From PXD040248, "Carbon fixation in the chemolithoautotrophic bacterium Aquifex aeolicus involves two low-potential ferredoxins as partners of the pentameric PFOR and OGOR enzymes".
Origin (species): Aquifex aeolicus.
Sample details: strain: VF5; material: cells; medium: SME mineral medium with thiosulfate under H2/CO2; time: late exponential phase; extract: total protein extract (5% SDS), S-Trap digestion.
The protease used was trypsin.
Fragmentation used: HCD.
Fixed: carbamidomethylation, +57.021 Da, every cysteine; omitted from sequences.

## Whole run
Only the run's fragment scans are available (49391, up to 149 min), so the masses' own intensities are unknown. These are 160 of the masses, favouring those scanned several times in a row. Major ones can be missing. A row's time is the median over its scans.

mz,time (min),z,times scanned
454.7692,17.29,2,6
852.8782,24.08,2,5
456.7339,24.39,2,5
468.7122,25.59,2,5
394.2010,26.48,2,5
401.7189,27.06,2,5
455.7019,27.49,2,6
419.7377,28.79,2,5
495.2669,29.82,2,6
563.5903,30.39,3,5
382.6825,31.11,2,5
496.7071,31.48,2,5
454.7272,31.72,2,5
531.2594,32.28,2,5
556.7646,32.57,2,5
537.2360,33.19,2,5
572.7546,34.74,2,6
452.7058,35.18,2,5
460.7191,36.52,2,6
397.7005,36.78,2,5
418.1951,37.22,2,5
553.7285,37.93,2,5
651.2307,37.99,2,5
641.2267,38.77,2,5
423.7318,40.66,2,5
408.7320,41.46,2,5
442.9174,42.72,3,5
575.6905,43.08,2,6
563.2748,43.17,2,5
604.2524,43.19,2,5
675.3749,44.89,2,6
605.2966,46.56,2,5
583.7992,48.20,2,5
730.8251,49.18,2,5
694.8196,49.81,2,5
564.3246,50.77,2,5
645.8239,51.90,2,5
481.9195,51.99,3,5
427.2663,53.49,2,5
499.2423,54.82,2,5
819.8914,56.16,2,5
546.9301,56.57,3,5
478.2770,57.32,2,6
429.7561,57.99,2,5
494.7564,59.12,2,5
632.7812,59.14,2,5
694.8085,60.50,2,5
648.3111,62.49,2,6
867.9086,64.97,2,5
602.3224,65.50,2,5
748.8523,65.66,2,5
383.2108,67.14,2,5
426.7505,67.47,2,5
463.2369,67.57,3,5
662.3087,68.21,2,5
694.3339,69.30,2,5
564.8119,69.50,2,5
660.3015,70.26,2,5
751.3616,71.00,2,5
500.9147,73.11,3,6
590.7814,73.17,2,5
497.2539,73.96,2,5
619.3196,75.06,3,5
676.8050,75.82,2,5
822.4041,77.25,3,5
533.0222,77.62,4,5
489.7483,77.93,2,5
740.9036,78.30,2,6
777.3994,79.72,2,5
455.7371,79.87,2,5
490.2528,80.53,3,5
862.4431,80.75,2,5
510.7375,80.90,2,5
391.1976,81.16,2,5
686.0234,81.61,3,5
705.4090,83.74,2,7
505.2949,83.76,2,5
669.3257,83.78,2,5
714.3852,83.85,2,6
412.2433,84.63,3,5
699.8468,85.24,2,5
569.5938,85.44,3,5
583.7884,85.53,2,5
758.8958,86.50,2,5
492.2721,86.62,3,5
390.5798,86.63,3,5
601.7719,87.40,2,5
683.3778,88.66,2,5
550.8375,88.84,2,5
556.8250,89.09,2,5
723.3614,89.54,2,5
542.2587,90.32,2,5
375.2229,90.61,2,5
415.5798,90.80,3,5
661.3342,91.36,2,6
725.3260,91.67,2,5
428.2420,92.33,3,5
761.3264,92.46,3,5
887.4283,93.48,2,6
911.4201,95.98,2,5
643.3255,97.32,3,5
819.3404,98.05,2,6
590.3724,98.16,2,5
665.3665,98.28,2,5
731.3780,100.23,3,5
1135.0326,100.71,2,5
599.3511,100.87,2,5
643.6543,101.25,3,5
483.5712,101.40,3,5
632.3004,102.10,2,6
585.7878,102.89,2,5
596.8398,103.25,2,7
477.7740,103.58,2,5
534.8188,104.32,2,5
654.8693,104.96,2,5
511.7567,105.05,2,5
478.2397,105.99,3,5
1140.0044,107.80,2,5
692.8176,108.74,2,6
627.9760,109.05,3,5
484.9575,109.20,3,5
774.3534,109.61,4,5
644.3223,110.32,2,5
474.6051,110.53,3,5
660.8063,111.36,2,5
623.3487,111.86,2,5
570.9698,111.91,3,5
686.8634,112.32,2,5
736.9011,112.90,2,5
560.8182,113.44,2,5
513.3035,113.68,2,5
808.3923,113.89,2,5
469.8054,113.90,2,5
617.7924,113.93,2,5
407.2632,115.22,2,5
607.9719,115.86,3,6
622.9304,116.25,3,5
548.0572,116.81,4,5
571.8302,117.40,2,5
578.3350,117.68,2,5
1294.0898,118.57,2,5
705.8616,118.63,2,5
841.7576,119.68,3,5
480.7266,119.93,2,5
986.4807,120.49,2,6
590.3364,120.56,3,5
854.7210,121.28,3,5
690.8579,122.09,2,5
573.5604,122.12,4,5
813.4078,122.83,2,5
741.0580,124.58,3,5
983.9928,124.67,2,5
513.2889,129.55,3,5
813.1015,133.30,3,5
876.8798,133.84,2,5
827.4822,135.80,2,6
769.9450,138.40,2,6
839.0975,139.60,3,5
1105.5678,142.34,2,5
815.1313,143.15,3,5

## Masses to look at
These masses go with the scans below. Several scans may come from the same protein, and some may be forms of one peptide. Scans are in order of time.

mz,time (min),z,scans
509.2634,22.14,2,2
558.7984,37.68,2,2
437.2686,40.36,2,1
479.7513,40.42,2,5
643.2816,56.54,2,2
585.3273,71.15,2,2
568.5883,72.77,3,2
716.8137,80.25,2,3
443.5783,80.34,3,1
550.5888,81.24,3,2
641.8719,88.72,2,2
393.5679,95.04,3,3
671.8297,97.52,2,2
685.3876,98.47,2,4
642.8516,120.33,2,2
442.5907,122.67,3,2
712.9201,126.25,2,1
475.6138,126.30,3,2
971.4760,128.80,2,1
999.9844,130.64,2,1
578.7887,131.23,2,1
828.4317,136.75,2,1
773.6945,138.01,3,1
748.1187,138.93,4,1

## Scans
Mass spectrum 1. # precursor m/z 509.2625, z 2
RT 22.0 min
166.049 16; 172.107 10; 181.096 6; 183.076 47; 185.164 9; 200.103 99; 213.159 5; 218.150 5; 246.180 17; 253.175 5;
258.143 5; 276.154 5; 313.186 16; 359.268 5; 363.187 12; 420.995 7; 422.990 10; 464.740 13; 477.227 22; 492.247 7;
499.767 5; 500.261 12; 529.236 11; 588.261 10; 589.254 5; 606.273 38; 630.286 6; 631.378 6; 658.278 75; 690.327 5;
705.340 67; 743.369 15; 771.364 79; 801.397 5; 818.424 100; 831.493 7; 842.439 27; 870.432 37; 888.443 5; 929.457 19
Rank 1: AQLVENSEK - secure, 99%
Fragment matches: 172.107: a2, 183.076: b2-NH3, 185.164: internal LV-CO, 200.103: b2, 213.159: internal LV, 258.143: y2-H2O, 276.154: y2, 313.186: b3, 363.187: y3, 464.740: y8-H2O 2+, 477.227: y4, 500.261: p-H2O 2+, 588.261: y5-H2O, 606.273: y5, 705.340: y6, 801.397: y7-NH3, 818.424: y7, 929.457: y8-NH3

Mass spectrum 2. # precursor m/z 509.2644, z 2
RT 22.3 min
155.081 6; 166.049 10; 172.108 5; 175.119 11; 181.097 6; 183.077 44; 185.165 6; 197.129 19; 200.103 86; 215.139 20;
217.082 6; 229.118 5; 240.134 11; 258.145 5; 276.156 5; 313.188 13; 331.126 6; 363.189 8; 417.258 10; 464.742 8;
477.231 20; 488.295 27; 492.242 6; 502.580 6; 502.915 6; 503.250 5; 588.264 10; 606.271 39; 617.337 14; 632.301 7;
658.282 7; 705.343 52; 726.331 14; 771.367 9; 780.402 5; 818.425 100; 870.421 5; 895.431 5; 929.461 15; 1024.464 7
The same precursor as scan 1 and at about the same time. The peaks in common include that scan's b2, b3, y2, y3, y4, y5, y6 and y7.
Rank 1: AQLVENSEK - secure, 99%
Fragment matches: 172.108: a2, 183.077: b2-NH3, 200.103: b2, 217.082: internal SE, 229.118: internal VE, 258.145: y2-H2O, 276.156: y2, 313.188: b3, 331.126: internal ENS, 363.189: y3, 464.742: y8-H2O 2+, 477.231: y4, 588.264: y5-H2O, 606.271: y5, 705.343: y6, 818.425: y7, 929.461: y8-NH3

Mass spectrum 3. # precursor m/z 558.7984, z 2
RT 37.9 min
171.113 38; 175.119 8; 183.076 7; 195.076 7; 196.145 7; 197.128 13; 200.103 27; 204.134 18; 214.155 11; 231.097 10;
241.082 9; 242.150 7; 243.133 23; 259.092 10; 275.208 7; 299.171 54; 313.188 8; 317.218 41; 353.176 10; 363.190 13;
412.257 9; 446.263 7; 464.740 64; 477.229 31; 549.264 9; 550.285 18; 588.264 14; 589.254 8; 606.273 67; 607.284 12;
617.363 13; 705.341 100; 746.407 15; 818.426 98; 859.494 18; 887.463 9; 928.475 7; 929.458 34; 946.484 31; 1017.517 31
Relative to scan 2, the neutral mass is about 99.07 Da heavier. Recurring here: scan 2's y3, y4, y5, y6 and y7. Moved by the same mass: that scan's b2 to 299.171 (b3 here), b3 to 412.257 (b4 here).
Rank 1: VAQLVENSEK - secure, 99%
Fragment matches: 171.113: b2, 200.103: internal AQ, 214.155: internal QL-CO, 242.150: internal QL, 299.171: b3, 313.188: internal AQL, 353.176: y6 2+, 363.190: y3, 412.257: b4, 464.740: y8-H2O 2+, 477.229: y4, 550.285: p-NH3 2+, 588.264: y5-H2O, 606.273: y5, 705.341: y6, 818.426: y7, 928.475: y8-H2O, 929.458: y8-NH3, 946.484: y8, 1017.517: y9

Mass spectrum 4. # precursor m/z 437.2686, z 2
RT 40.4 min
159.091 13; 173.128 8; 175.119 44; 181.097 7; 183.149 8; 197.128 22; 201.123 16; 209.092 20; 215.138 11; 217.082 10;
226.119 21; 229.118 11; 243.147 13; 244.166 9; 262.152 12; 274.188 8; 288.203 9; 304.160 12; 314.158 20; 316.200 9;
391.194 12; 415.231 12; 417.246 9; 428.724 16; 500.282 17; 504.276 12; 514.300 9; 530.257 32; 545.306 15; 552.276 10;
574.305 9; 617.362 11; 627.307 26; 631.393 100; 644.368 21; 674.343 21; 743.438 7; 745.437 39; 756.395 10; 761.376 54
Rank 1: KNPVIFR - favoured, 80%
Fragment matches: 175.119: y1, 226.119: b2-NH3, 243.147: b2, 316.200: y5 2+, 631.393: y5, 745.437: y6

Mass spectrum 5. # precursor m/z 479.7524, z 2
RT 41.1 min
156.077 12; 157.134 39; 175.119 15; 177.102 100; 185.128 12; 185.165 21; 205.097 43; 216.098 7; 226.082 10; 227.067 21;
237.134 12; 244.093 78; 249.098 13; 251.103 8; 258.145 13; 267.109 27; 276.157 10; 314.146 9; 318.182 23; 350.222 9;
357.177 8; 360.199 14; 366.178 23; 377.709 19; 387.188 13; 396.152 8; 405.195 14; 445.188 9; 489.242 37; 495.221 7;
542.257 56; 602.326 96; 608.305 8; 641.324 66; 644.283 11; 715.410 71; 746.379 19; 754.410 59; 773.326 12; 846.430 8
Rank 1: GFLVHEEK - secure, 99%
Fragment matches: 177.102: a2, 205.097: b2, 258.145: y2-H2O, 276.157: y2, 318.182: b3, 350.222: internal LVH, 366.178: internal VHE, 377.709: y6 2+, 387.188: y3-H2O, 396.152: internal HEE, 405.195: y3, 495.221: internal VHEE, 542.257: y4, 641.324: y5, 754.410: y6

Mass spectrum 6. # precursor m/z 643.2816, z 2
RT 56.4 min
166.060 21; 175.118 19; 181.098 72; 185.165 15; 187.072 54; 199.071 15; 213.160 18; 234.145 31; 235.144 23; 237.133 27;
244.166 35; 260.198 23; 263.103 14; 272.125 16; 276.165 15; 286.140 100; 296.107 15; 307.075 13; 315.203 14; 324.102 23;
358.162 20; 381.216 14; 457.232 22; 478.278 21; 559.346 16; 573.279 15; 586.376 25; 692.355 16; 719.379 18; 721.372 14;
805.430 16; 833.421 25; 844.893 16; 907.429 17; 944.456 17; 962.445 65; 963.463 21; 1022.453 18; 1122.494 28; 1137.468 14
Rank 1: YCENCGEIIK - secure, 99%
Fragment matches: 260.198: y2, 296.107: a2, 324.102: b2, 559.346: y5, 719.379: y6, 833.421: y7, 944.456: y8-H2O, 1122.494: y9

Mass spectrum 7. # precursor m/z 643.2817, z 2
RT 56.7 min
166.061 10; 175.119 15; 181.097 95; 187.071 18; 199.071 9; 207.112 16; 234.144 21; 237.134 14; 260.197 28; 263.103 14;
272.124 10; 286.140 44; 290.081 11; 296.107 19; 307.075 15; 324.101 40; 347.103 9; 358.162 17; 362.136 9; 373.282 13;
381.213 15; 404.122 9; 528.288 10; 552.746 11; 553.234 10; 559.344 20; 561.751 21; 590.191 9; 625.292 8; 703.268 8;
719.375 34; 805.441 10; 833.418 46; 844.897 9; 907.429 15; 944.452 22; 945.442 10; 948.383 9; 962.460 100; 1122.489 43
Same precursor as scan 6 and at about the same time. Recurring here: scan 6's b2, y2, y5, y6, y7 and y9.
Rank 1: YCENCGEIIK - secure, 99%
Fragment matches: 187.071: internal GE, 260.197: y2, 290.081: internal CE, 296.107: a2, 324.101: b2, 347.103: internal CGE, 373.282: y3, 404.122: internal CEN, 552.746: y9-H2O 2+, 553.234: y9-NH3 2+, 559.344: y5, 561.751: y9 2+, 719.375: y6, 833.418: y7, 944.452: y8-H2O, 945.442: y8-NH3, 962.460: y8, 1122.489: y9

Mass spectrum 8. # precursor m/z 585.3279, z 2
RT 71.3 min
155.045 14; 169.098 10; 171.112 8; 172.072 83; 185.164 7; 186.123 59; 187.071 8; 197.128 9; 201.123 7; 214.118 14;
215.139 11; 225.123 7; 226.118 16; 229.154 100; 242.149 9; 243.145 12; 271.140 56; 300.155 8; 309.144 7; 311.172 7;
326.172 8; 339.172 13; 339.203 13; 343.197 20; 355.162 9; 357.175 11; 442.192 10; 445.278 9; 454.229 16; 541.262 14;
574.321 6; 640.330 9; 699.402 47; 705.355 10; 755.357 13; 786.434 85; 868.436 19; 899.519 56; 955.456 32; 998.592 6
Rank 1: GNVISPQEVVK - favoured, 65%
Fragment matches: 155.045: b2-NH3, 172.072: b2, 186.123: internal NV-CO, 201.123: internal IS, 214.118: internal NV, 226.118: internal PQ, 229.154: y2-NH3, 243.145: a3, 271.140: b3, 355.162: internal PQE, 357.175: internal QEV, 442.192: internal SPQE, 454.229: b5-NH3, 699.402: y6, 786.434: y7, 899.519: y8, 998.592: y9

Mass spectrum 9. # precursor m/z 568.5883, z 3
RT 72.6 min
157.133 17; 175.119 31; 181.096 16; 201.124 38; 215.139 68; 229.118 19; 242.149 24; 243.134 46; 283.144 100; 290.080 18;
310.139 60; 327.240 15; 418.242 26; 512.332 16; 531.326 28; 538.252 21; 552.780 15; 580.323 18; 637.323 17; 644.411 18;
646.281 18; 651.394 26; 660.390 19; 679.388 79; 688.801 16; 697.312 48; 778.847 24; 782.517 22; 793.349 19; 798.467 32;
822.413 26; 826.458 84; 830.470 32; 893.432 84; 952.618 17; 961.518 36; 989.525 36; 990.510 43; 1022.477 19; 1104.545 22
Rank 1: FYCENCGEIIKDR - secure, 99%
Fragment matches: 175.119: y1, 283.144: a2, 418.242: y3, 531.326: y4, 552.780: y9 2+, 644.411: y5, 688.801: y11-NH3 2+, 697.312: y11 2+, 778.847: y12 2+, 830.470: y7, 990.510: y8, 1104.545: y9

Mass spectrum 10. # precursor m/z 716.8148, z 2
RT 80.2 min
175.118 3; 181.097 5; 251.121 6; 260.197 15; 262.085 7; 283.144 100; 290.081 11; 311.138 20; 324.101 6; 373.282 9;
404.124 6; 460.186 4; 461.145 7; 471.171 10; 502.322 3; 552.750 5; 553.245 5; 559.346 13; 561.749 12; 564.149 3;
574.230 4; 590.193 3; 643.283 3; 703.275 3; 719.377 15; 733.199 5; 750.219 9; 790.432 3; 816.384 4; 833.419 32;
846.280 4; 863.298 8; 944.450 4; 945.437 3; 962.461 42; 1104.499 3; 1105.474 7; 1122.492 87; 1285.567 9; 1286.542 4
Against scan 7, this peptide measures about 147.07 Da heavier. Shared peaks include that scan's y2, y3, y5, y6, y7, y8, y9 and y9 2+. Shifted by that mass: scan 7's b2 to 471.171 (b3 here).
Rank 1: FYCENCGEIIK - secure, 99%
Fragment matches: 260.197: y2, 262.085: internal CE-CO, 283.144: a2, 290.081: internal CE, 311.138: b2, 324.101: internal YC, 373.282: y3, 404.124: internal CEN, 460.186: internal CGEI, 461.145: internal ENCG, 471.171: b3, 502.322: y4, 552.750: y9-H2O 2+, 559.346: y5, 561.749: y9 2+, 643.283: y10 2+, 719.377: y6, 816.384: y7-NH3, 833.419: y7, 944.450: y8-H2O, 945.437: y8-NH3, 962.461: y8, 1105.474: y9-NH3, 1122.492: y9, 1285.567: y10

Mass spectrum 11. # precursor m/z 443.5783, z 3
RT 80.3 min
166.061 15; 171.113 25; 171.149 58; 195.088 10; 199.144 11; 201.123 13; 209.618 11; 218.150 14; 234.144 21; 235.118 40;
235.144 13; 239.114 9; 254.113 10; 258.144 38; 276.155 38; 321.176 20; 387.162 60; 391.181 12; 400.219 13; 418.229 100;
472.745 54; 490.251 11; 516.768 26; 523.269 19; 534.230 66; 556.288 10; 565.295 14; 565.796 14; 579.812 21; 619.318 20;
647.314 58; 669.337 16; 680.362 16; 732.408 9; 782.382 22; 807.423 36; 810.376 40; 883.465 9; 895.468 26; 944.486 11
Rank 1: AVLTHGFIVDEK - secure, 99%
Fragment matches: 171.113: b2, 258.144: y2-H2O, 276.155: y2, 391.181: y3, 472.745: y8 2+, 490.251: y4, 523.269: y9 2+, 579.812: y10 2+, 807.423: y7, 944.486: y8

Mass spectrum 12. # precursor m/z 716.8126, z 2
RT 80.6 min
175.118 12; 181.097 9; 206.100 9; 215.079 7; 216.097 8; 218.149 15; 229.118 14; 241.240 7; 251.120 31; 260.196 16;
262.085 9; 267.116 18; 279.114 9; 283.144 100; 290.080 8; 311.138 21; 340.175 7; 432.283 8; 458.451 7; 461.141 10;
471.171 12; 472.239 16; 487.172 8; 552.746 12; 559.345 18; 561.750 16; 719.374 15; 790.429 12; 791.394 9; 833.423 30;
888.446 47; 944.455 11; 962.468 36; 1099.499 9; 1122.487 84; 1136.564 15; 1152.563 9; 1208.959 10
Same precursor as scan 10 and at about the same time. Shared peaks include that scan's b3, y2, y5, y6, y7, y8, y9 and y9 2+.
Rank 1: FYCENCGEIIK - secure, 99%
Fragment matches: 260.196: y2, 262.085: internal CE-CO, 283.144: a2, 290.080: internal CE, 311.138: b2, 471.171: b3, 552.746: y9-H2O 2+, 559.345: y5, 561.750: y9 2+, 719.374: y6, 833.423: y7, 944.455: y8-H2O, 962.468: y8, 1122.487: y9

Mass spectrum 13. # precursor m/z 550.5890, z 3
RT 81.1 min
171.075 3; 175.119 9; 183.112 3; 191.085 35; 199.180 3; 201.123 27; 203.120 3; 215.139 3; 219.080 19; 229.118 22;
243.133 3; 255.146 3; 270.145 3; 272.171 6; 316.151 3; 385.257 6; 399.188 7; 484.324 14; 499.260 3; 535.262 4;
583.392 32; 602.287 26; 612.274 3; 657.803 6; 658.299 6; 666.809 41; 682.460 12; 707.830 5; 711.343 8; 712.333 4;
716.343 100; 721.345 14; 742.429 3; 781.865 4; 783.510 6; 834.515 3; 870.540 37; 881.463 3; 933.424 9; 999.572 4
Rank 1: SMVENRPDWCISR - secure, 99%
Fragment matches: 175.119: y1, 183.112: internal IS-H2O, 191.085: a2, 201.123: internal IS, 219.080: b2, 399.188: b7-NH3 2+, 499.260: internal VENR, 535.262: y4, 602.287: y9 2+, 657.803: y10-H2O 2+, 658.299: y10-NH3 2+, 666.809: y10 2+, 707.830: y11-NH3 2+, 716.343: y11 2+, 721.345: y5, 781.865: y12 2+, 933.424: y7
Probable co-eluting peptide: VESTVVVIPR (2+, m/z 549.83): 229.118: b2, 272.171: y2, 316.151: b3, 385.257: y3, 484.324: y4, 583.392: y5, 682.460: y6, 783.510: y7, 870.540: y8

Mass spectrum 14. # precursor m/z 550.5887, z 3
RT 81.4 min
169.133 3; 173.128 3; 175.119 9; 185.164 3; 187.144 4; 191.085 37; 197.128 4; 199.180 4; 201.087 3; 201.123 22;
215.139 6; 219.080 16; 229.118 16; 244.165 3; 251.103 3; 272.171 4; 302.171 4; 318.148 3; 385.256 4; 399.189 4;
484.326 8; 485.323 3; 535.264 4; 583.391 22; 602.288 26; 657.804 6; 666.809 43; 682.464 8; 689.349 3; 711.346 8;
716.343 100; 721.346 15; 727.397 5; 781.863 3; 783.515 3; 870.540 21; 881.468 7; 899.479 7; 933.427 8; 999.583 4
Same precursor as scan 13 and at about the same time. Recurring here: that scan's y1, y4, y5, y7, y9 2+, y10 2+, y11 2+ and y12 2+.
Rank 1: SMVENRPDWCISR - secure, 99%
Fragment matches: 173.128: internal IS-CO, 175.119: y1, 191.085: a2, 201.123: internal IS, 219.080: b2, 318.148: b3, 535.264: y4, 602.288: y9 2+, 657.804: y10-H2O 2+, 666.809: y10 2+, 716.343: y11 2+, 721.346: y5, 781.863: y12 2+, 933.427: y7
Probable co-eluting peptide: VESTVVVIPR (2+, m/z 549.83): 229.118: b2, 272.171: y2, 385.256: y3, 484.326: y4, 583.391: y5, 682.464: y6, 870.540: y8, 999.583: y9

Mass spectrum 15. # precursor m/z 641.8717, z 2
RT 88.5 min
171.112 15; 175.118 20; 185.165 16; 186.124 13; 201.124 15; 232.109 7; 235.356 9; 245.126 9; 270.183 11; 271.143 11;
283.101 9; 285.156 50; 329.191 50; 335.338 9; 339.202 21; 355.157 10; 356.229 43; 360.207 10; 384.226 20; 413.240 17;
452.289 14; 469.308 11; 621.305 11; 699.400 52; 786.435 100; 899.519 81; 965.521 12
Rank 1: LGNVISPQEVVK - probable, 90%
Fragment matches: 171.112: b2, 201.124: internal IS, 285.156: b3, 356.229: a4, 384.226: b4, 699.400: y6, 786.435: y7, 899.519: y8

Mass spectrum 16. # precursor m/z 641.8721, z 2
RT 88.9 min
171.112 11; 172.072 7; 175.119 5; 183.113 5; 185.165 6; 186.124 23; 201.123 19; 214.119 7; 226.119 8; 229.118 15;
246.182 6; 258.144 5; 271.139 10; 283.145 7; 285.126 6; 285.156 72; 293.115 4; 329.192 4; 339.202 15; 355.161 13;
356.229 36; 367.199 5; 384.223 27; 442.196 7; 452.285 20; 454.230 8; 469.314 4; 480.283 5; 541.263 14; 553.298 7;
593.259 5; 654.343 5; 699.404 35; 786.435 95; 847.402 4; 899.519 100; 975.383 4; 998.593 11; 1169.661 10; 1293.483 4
Same precursor as scan 15 and at about the same time. Recurring here: that scan's b2, b3, b4, y6, y7 and y8.
Rank 1: LGNVISPQEVVK - secure, 99%
Fragment matches: 171.112: b2, 172.072: internal GN, 183.113: internal IS-H2O, 186.124: internal NV-CO, 201.123: internal IS, 214.119: internal NV, 226.119: internal PQ, 229.118: internal EV, 246.182: y2, 271.139: internal GNV, 285.156: b3, 355.161: internal PQE, 356.229: a4, 367.199: b4-NH3, 384.223: b4, 442.196: internal SPQE, 454.230: internal PQEV, 480.283: b5-NH3, 553.298: internal PQEVV, 699.404: y6, 786.435: y7, 899.519: y8, 998.593: y9, 1169.661: y11

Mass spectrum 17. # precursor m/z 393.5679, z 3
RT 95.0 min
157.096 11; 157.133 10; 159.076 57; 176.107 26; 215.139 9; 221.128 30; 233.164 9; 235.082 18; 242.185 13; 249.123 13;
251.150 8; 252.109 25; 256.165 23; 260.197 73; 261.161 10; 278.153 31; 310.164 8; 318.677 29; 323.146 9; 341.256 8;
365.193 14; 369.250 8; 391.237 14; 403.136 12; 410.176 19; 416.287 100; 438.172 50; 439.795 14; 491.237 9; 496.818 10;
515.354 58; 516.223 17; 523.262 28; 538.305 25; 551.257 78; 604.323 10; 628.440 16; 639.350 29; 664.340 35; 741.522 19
Rank 1: DANHLIVGVLK - secure, 99%
Fragment matches: 157.096: internal VG, 159.076: a2, 242.185: y2-H2O, 251.150: internal HL, 252.109: internal NH, 256.165: internal VGV, 260.197: y2, 323.146: internal ANH, 341.256: y3-H2O, 365.193: internal NHL, 369.250: internal IVGV, 410.176: a4, 416.287: y4, 438.172: b4, 439.795: y8 2+, 496.818: y9 2+, 515.354: y5, 523.262: a5, 551.257: b5, 628.440: y6, 664.340: b6, 741.522: y7

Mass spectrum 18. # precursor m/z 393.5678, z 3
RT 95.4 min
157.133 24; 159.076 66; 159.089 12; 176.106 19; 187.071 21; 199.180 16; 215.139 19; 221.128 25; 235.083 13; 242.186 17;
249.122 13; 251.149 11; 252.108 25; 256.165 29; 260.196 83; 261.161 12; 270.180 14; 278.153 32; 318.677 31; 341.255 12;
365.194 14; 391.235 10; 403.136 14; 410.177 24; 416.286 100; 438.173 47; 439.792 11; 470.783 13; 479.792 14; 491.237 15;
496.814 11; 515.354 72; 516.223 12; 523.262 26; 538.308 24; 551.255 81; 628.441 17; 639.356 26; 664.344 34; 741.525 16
The same precursor as scan 17 and at about the same time. The peaks in common include scan 17's b6, y2, y4, y5, y6, y7, y8 2+ and y9 2+.
Rank 1: DANHLIVGVLK - secure, 99%
Fragment matches: 159.076: a2, 187.071: b2, 242.186: y2-H2O, 251.149: internal HL, 252.108: internal NH, 256.165: internal VGV, 260.196: y2, 270.180: internal IVG, 341.255: y3-H2O, 365.194: internal NHL, 410.177: a4, 416.286: y4, 438.173: b4, 439.792: y8 2+, 496.814: y9 2+, 515.354: y5, 523.262: a5, 551.255: b5, 628.441: y6, 664.344: b6, 741.525: y7

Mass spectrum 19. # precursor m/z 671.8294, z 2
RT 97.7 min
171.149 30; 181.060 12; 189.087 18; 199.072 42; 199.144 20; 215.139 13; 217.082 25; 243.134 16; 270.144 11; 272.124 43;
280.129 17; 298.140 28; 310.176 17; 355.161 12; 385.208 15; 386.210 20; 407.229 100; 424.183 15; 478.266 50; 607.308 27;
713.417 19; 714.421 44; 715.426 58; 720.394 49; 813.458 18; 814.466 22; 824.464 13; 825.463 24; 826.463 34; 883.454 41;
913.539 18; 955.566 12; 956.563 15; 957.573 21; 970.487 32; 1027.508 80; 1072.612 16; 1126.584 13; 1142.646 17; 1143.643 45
Rank 1: ESVGSYLEAPYK - secure, 99%
Fragment matches: 189.087: a2, 199.072: b2-H2O, 215.139: internal LE-CO, 217.082: b2, 243.134: internal LE, 298.140: b3-H2O, 310.176: y2, 355.161: b4-H2O, 407.229: y3, 478.266: y4, 607.308: y5, 720.394: y6, 883.454: y7, 970.487: y8, 1027.508: y9, 1126.584: y10

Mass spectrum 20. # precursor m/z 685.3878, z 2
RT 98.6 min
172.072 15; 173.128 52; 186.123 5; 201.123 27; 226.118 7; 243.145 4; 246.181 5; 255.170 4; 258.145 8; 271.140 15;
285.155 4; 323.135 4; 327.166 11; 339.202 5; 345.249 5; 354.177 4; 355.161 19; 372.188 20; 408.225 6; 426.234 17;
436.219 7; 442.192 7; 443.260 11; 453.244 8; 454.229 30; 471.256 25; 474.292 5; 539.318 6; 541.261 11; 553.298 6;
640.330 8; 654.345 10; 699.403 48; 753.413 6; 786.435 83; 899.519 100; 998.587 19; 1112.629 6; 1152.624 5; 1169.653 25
Relative to scan 16, this peptide measures about 87.03 Da heavier. Shared peaks include that scan's y2, y6, y7, y8, y9 and y11. Shifted by that mass: that scan's b2 to 258.145 (b3 here), b3 to 372.188 (b4 here), b4 to 471.256 (b5 here).
Rank 1: SLGNVISPQEVVK - secure, 99%
Fragment matches: 172.072: internal GN, 173.128: a2, 201.123: b2, 226.118: internal PQ, 246.181: y2, 258.145: b3, 271.140: internal GNV, 285.155: internal LGN, 345.249: y3, 354.177: b4-H2O, 355.161: b4-NH3, 372.188: b4, 426.234: internal ISPQ, 442.192: internal SPQE, 443.260: a5, 453.244: b5-H2O, 454.229: b5-NH3, 471.256: b5, 474.292: y4, 553.298: internal PQEVV, 654.345: b7-NH3, 699.403: y6, 786.435: y7, 899.519: y8, 998.587: y9, 1112.629: y10, 1152.624: y11-NH3, 1169.653: y11

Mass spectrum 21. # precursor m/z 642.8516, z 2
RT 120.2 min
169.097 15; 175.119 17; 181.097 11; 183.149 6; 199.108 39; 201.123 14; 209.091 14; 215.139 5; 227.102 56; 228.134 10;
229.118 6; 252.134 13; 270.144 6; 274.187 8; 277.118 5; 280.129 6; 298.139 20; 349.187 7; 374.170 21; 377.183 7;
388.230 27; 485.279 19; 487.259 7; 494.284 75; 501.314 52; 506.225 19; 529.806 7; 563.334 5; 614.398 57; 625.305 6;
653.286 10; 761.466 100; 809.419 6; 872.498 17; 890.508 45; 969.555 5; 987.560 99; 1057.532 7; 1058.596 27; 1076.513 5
Rank 1: EPAPEFLINVR - secure, 99%
Fragment matches: 169.097: internal PA, 175.119: y1, 199.108: a2, 209.091: b2-H2O, 227.102: b2, 228.134: internal IN, 270.144: a3, 274.187: y2, 277.118: internal EF, 280.129: b3-H2O, 298.139: b3, 374.170: internal PEF, 377.183: b4-H2O, 388.230: y3, 485.279: y8-H2O 2+, 494.284: y8 2+, 501.314: y4, 506.225: b5-H2O, 529.806: y9 2+, 614.398: y5, 653.286: b6-H2O, 761.466: y6, 872.498: y7-H2O, 890.508: y7, 969.555: y8-H2O, 987.560: y8, 1058.596: y9

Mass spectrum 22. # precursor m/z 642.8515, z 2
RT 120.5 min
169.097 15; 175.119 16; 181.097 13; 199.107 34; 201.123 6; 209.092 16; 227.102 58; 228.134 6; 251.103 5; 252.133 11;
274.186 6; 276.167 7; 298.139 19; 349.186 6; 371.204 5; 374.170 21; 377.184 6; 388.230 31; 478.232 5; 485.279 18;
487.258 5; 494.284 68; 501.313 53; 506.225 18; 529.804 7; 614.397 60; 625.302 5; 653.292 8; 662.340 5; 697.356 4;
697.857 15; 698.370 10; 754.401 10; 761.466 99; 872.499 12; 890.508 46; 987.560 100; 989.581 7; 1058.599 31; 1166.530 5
Same precursor as scan 21 and at about the same time. Shared peaks include scan 21's y4, y5, y6, y7, y8, y8 2+, y9 and y9 2+.
Rank 1: EPAPEFLINVR - secure, 99%
Fragment matches: 169.097: internal PA, 175.119: y1, 199.107: a2, 209.092: b2-H2O, 227.102: b2, 228.134: internal IN, 274.186: y2, 298.139: b3, 371.204: y3-NH3, 374.170: internal PEF, 377.184: b4-H2O, 388.230: y3, 485.279: y8-H2O 2+, 487.258: internal PEFL, 494.284: y8 2+, 501.313: y4, 506.225: b5-H2O, 529.804: y9 2+, 614.397: y5, 653.292: b6-H2O, 761.466: y6, 872.499: y7-H2O, 890.508: y7, 987.560: y8, 1058.599: y9

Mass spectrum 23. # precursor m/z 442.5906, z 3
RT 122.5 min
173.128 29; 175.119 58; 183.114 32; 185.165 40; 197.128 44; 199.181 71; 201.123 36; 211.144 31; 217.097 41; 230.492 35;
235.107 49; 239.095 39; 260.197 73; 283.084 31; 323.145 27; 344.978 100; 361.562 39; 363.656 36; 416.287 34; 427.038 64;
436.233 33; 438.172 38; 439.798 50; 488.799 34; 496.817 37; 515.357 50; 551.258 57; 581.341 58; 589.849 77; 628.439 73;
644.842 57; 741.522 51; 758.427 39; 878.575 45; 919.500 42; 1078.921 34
Compared with scan 17, this peptide measures about 147.07 Da heavier. Recurring here: scan 17's y2, y4, y5, y6, y7, y8 2+ and y9 2+.
Rank 1: FDANHLIVGVLK - secure, 99%
Fragment matches: 235.107: a2, 260.197: y2, 323.145: internal ANH, 416.287: y4, 436.233: internal ANHL, 438.172: internal DANH, 439.798: y8 2+, 496.817: y9 2+, 515.357: y5, 581.341: y11-NH3 2+, 589.849: y11 2+, 628.439: y6, 741.522: y7, 878.575: y8

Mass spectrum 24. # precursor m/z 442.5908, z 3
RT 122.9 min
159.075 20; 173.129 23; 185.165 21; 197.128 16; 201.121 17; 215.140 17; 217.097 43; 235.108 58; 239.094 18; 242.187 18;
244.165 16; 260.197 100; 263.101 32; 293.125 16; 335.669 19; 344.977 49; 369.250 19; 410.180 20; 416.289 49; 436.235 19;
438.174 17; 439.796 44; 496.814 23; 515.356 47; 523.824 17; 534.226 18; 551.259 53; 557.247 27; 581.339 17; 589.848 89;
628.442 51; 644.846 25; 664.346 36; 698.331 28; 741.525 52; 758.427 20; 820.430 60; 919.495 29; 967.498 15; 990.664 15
Same precursor as scan 23 and at about the same time. Shared peaks include that scan's y2, y4, y5, y6, y7, y8 2+, y9 2+ and y11 2+.
Rank 1: FDANHLIVGVLK - secure, 99%
Fragment matches: 235.108: a2, 242.187: y2-H2O, 260.197: y2, 263.101: b2, 293.125: b5 2+, 369.250: internal IVGV, 416.289: y4, 436.235: internal ANHL, 438.174: internal DANH, 439.796: y8 2+, 496.814: y9 2+, 515.356: y5, 523.824: y10-NH3 2+, 581.339: y11-NH3 2+, 589.848: y11 2+, 628.442: y6, 698.331: b6, 741.525: y7, 967.498: b9

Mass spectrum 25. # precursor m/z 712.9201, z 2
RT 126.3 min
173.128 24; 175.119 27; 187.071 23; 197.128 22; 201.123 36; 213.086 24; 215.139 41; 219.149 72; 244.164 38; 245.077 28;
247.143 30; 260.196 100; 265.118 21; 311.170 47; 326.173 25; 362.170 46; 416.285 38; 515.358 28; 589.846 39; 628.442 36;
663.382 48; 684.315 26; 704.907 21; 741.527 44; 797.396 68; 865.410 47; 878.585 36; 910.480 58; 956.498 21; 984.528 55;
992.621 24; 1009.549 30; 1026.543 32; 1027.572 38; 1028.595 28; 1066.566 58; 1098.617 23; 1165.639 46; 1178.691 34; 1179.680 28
Relative to scan 24, the neutral mass is about 99.08 Da heavier. Recurring here: scan 24's y2, y4, y5, y6, y7 and y11 2+. Moved by the same mass: scan 24's b2 to 362.170 (b3 here), b6 to 797.396 (b7 here), b9 to 1066.566 (b10 here).
Rank 1: VFDANHLIVGVLK - secure, 99%
Fragment matches: 187.071: internal DA, 219.149: a2, 247.143: b2, 260.196: y2, 362.170: b3, 416.285: y4, 515.358: y5, 589.846: y11 2+, 628.442: y6, 663.382: y12 2+, 684.315: b6, 741.527: y7, 797.396: b7, 878.585: y8, 910.480: b8, 992.621: y9, 1009.549: b9, 1066.566: b10, 1165.639: b11, 1178.691: y11

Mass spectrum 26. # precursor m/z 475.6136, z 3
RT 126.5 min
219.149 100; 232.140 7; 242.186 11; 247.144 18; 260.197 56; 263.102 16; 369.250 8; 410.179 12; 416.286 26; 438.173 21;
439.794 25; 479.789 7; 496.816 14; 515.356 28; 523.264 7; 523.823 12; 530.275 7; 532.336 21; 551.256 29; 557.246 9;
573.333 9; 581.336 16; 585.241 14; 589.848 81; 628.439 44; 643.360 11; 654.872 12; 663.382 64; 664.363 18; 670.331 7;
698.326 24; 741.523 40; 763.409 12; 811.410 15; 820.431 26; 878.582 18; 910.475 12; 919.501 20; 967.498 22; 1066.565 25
The same neutral mass as scan 25, at another charge and at about the same time. Recurring here: that scan's y2, y4, y5, y6, y7, y8, y11 2+ and y12 2+.
Rank 1: VFDANHLIVGVLK - secure, 99%
Fragment matches: 219.149: a2, 242.186: y2-H2O, 247.144: b2, 260.197: y2, 263.102: internal FD, 369.250: internal IVGV, 416.286: y4, 438.173: internal DANH, 439.794: y8 2+, 496.816: y9 2+, 515.356: y5, 523.823: y10-NH3 2+, 532.336: y10 2+, 581.336: y11-NH3 2+, 589.848: y11 2+, 628.439: y6, 654.872: y12-NH3 2+, 663.382: y12 2+, 741.523: y7, 878.582: y8, 910.475: b8, 1066.565: b10

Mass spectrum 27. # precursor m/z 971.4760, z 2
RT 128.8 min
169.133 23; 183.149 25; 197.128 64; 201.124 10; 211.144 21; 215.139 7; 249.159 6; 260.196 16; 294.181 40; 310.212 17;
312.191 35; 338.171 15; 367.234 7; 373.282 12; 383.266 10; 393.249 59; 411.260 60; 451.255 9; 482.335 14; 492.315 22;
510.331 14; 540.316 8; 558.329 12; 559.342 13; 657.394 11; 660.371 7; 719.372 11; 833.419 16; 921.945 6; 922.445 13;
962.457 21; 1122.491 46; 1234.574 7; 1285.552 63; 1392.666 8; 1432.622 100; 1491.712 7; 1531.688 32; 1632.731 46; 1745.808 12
Compared with scan 10, this peptide measures about 509.32 Da heavier. Shared peaks include scan 10's y2, y3, y5, y6, y7, y8, y9 and y10.
Rank 1: VPITVFYCENCGEIIK - secure, 99%
Fragment matches: 169.133: a2, 183.149: internal PI-CO, 197.128: b2, 201.124: internal TV, 211.144: internal PI, 215.139: internal IT, 260.196: y2, 294.181: internal PIT-H2O, 310.212: b3, 312.191: internal PIT, 373.282: y3, 383.266: a4, 393.249: b4-H2O, 411.260: b4, 482.335: a5, 492.315: b5-H2O, 510.331: b5, 558.329: internal PITVF, 559.342: y5, 657.394: b6, 719.372: y6, 833.419: y7, 921.945: y15 2+, 922.445: y15 2+ iso1, 962.457: y8, 1122.491: y9, 1285.552: y10, 1432.622: y11, 1531.688: y12, 1632.731: y13, 1745.808: y14

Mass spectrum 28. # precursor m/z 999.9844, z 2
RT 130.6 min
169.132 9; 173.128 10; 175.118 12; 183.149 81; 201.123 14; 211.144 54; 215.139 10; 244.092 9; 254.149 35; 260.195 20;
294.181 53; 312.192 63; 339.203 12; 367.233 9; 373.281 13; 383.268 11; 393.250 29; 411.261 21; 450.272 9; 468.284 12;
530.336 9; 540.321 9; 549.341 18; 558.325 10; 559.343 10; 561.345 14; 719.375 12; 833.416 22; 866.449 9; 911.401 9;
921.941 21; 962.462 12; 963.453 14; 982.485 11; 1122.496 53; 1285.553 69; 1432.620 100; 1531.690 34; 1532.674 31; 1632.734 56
Against scan 27, the neutral mass is about 57.02 Da heavier. Shared peaks include that scan's y7, y8, y9, y10, y11, y12, y13 and y15 2+. Shifted by that mass: that scan's b2 to 254.149 (b3 here), b3 to 367.233 (b4 here), b4 to 468.284 (b5 here).
Rank 1: GVPITVFYCENCGEIIK - secure, 99%
Fragment matches: 173.128: internal TV-CO, 183.149: internal PI-CO, 201.123: internal TV, 211.144: internal PI, 215.139: internal IT, 244.092: internal EN, 254.149: b3, 260.195: y2, 294.181: internal PIT-H2O, 312.192: internal PIT, 367.233: b4, 373.281: y3, 411.261: internal VPIT, 450.272: b5-H2O, 468.284: b5, 549.341: b6-H2O, 558.325: internal PITVF, 559.343: y5, 719.375: y6, 833.416: y7, 921.941: y15 2+, 962.462: y8, 1122.496: y9, 1285.553: y10, 1432.620: y11, 1531.690: y12, 1632.734: y13

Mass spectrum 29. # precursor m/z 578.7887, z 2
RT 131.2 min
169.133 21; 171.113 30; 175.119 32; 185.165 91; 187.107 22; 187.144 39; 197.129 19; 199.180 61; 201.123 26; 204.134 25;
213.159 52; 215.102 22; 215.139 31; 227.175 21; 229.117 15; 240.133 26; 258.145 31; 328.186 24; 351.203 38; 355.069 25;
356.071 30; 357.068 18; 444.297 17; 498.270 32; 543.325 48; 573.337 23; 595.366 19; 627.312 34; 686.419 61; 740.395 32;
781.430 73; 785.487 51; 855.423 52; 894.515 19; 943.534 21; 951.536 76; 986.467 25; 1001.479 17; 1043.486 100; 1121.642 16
Rank 1: IGMDIEFFGK - secure, 99%
Fragment matches: 171.113: b2, 187.107: y2-NH3, 204.134: y2, 351.203: y3, 498.270: y4, 627.312: y5, 740.395: y6, 855.423: y7, 986.467: y8, 1043.486: y9

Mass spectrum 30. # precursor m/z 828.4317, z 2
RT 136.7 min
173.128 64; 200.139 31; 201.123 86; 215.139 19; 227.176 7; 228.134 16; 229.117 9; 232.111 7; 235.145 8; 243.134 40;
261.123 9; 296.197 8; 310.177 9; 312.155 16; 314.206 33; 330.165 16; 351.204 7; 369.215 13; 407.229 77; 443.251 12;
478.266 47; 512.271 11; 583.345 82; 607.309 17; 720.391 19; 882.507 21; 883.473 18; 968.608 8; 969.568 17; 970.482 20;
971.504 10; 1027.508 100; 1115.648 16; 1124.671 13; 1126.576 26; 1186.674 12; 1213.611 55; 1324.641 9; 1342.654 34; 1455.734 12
Compared with scan 19, this peptide measures about 313.20 Da heavier. Recurring here: that scan's y2, y3, y4, y5, y6, y8, y9 and y10.
Rank 1: SLLESVGSYLEAPYK - secure, 99%
Fragment matches: 173.128: a2, 201.123: b2, 215.139: internal LE-CO, 227.176: internal LL, 243.134: internal LE, 261.123: internal PY, 296.197: b3-H2O, 310.177: y2, 312.155: internal LES-H2O, 314.206: b3, 330.165: internal LES, 407.229: y3, 443.251: b4, 478.266: y4, 512.271: b5-H2O, 607.309: y5, 720.391: y6, 970.482: y8, 1027.508: y9, 1126.576: y10, 1213.611: y11, 1324.641: y12-H2O, 1342.654: y12, 1455.734: y13

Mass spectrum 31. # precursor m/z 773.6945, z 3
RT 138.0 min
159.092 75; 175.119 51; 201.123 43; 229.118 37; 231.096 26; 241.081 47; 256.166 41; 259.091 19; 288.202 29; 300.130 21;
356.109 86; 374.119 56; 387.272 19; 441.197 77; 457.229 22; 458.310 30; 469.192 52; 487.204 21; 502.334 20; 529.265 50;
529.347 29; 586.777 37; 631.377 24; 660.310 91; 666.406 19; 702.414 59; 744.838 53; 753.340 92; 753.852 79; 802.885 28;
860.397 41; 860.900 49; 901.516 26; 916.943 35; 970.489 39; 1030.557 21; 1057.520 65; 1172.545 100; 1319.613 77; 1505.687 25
Rank 1: EEDILDVWFDSGCSHAAVIR - secure, 99%
Fragment matches: 159.092: W immonium, 175.119: y1, 201.123: internal DI-CO, 229.118: internal DI, 231.096: a2, 241.081: b2-H2O, 259.091: b2, 288.202: y2, 356.109: b3-H2O, 374.119: b3, 387.272: y3, 457.229: internal DILD, 458.310: y4, 469.192: b4-H2O, 487.204: b4, 529.265: y10 2+, 529.347: y5, 586.777: y11 2+, 660.310: y12 2+, 666.406: y6, 744.838: y13-NH3 2+, 802.885: y14 2+, 860.397: y15 2+, 860.900: y15 2+ iso1, 916.943: y16 2+, 970.489: y9, 1057.520: y10, 1172.545: y11, 1319.613: y12, 1505.687: y13

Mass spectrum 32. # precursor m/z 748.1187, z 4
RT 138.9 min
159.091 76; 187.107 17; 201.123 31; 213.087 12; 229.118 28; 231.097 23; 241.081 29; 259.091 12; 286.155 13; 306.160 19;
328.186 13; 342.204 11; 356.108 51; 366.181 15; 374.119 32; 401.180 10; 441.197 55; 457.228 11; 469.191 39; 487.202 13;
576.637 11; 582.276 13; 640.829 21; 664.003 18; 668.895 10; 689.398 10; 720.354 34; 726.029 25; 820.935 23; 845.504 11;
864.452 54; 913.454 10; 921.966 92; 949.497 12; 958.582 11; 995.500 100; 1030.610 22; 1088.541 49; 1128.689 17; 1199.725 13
Relative to scan 31, the neutral mass is about 670.38 Da heavier. Recurring here: that scan's b2, b3 and b4. Moved by the same mass, divided by the ion's charge: scan 31's y1 to 845.504 (y7 here), y2 to 958.582 (y8 here), y4 to 1128.689 (y10 here), y5 to 1199.725 (y11 here), y10 2+ to 864.452 (y16 2+ here).
Rank 1: EEDILDVWFDSGCSHAAVIRPLGFQK - secure, 99%
Fragment matches: 159.091: W immonium, 201.123: internal DI-CO, 229.118: internal DI, 231.097: a2, 241.081: b2-H2O, 259.091: b2, 286.155: internal VW, 328.186: internal LDV, 342.204: internal DIL, 356.108: b3-H2O, 374.119: b3, 401.180: internal DVW, 457.228: internal DILD, 469.191: b4-H2O, 487.202: b4, 576.637: y16 3+, 582.276: b5-H2O, 664.003: y18 3+, 668.895: y12 2+, 689.398: y6, 726.029: y19 3+, 820.935: y15 2+, 845.504: y7, 864.452: y16 2+, 913.454: y17-NH3 2+, 921.966: y17 2+, 958.582: y8, 995.500: y18 2+, 1088.541: y19 2+, 1128.689: y10, 1199.725: y11

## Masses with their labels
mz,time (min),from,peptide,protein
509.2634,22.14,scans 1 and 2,AQLVENSEK,ileS
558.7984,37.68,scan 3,VAQLVENSEK,ileS
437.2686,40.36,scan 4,KNPVIFR (uncertain),"ileS, if the peptide is right"
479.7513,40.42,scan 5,GFLVHEEK,ileS
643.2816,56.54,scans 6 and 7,YCENCGEIIK,ileS
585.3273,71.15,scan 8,GNVISPQEVVK (uncertain),"ileS, if the peptide is right"
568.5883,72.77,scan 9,FYCENCGEIIKDR,ileS
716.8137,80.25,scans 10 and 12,FYCENCGEIIK,ileS
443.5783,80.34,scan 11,AVLTHGFIVDEK,ileS
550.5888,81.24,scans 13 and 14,SMVENRPDWCISR,ileS
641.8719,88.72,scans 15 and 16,LGNVISPQEVVK,ileS
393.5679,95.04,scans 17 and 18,DANHLIVGVLK,ileS
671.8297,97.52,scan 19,ESVGSYLEAPYK,ileS
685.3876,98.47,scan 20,SLGNVISPQEVVK,ileS
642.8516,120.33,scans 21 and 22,EPAPEFLINVR,ileS
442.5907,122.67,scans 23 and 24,FDANHLIVGVLK,ileS
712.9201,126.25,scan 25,VFDANHLIVGVLK,ileS
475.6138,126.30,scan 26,VFDANHLIVGVLK,ileS
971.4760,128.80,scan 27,VPITVFYCENCGEIIK,ileS
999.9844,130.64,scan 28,GVPITVFYCENCGEIIK,ileS
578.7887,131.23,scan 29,IGMDIEFFGK,ileS
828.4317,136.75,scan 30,SLLESVGSYLEAPYK,ileS
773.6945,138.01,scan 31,EEDILDVWFDSGCSHAAVIR,ileS
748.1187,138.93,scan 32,EEDILDVWFDSGCSHAAVIRPLGFQK,ileS

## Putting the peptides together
- Scans 1, 2, 3, 5, 6, 7, 9, 10, 11, 12, 13, 14, 15, 16, 17, 18, 19, 20, 21, 22, 23, 24, 25, 26, 27, 28, 29, 30, 31 and 32: 21 peptides of Isoleucine--tRNA ligase (ileS, O66651). These scans cover residues 378-401, 404-411, 436-445, 471-483, 488-506, 512-521, 552-577, 595-621 and 628-640 of its 956 residues. Scans 4 and 8 may belong here too.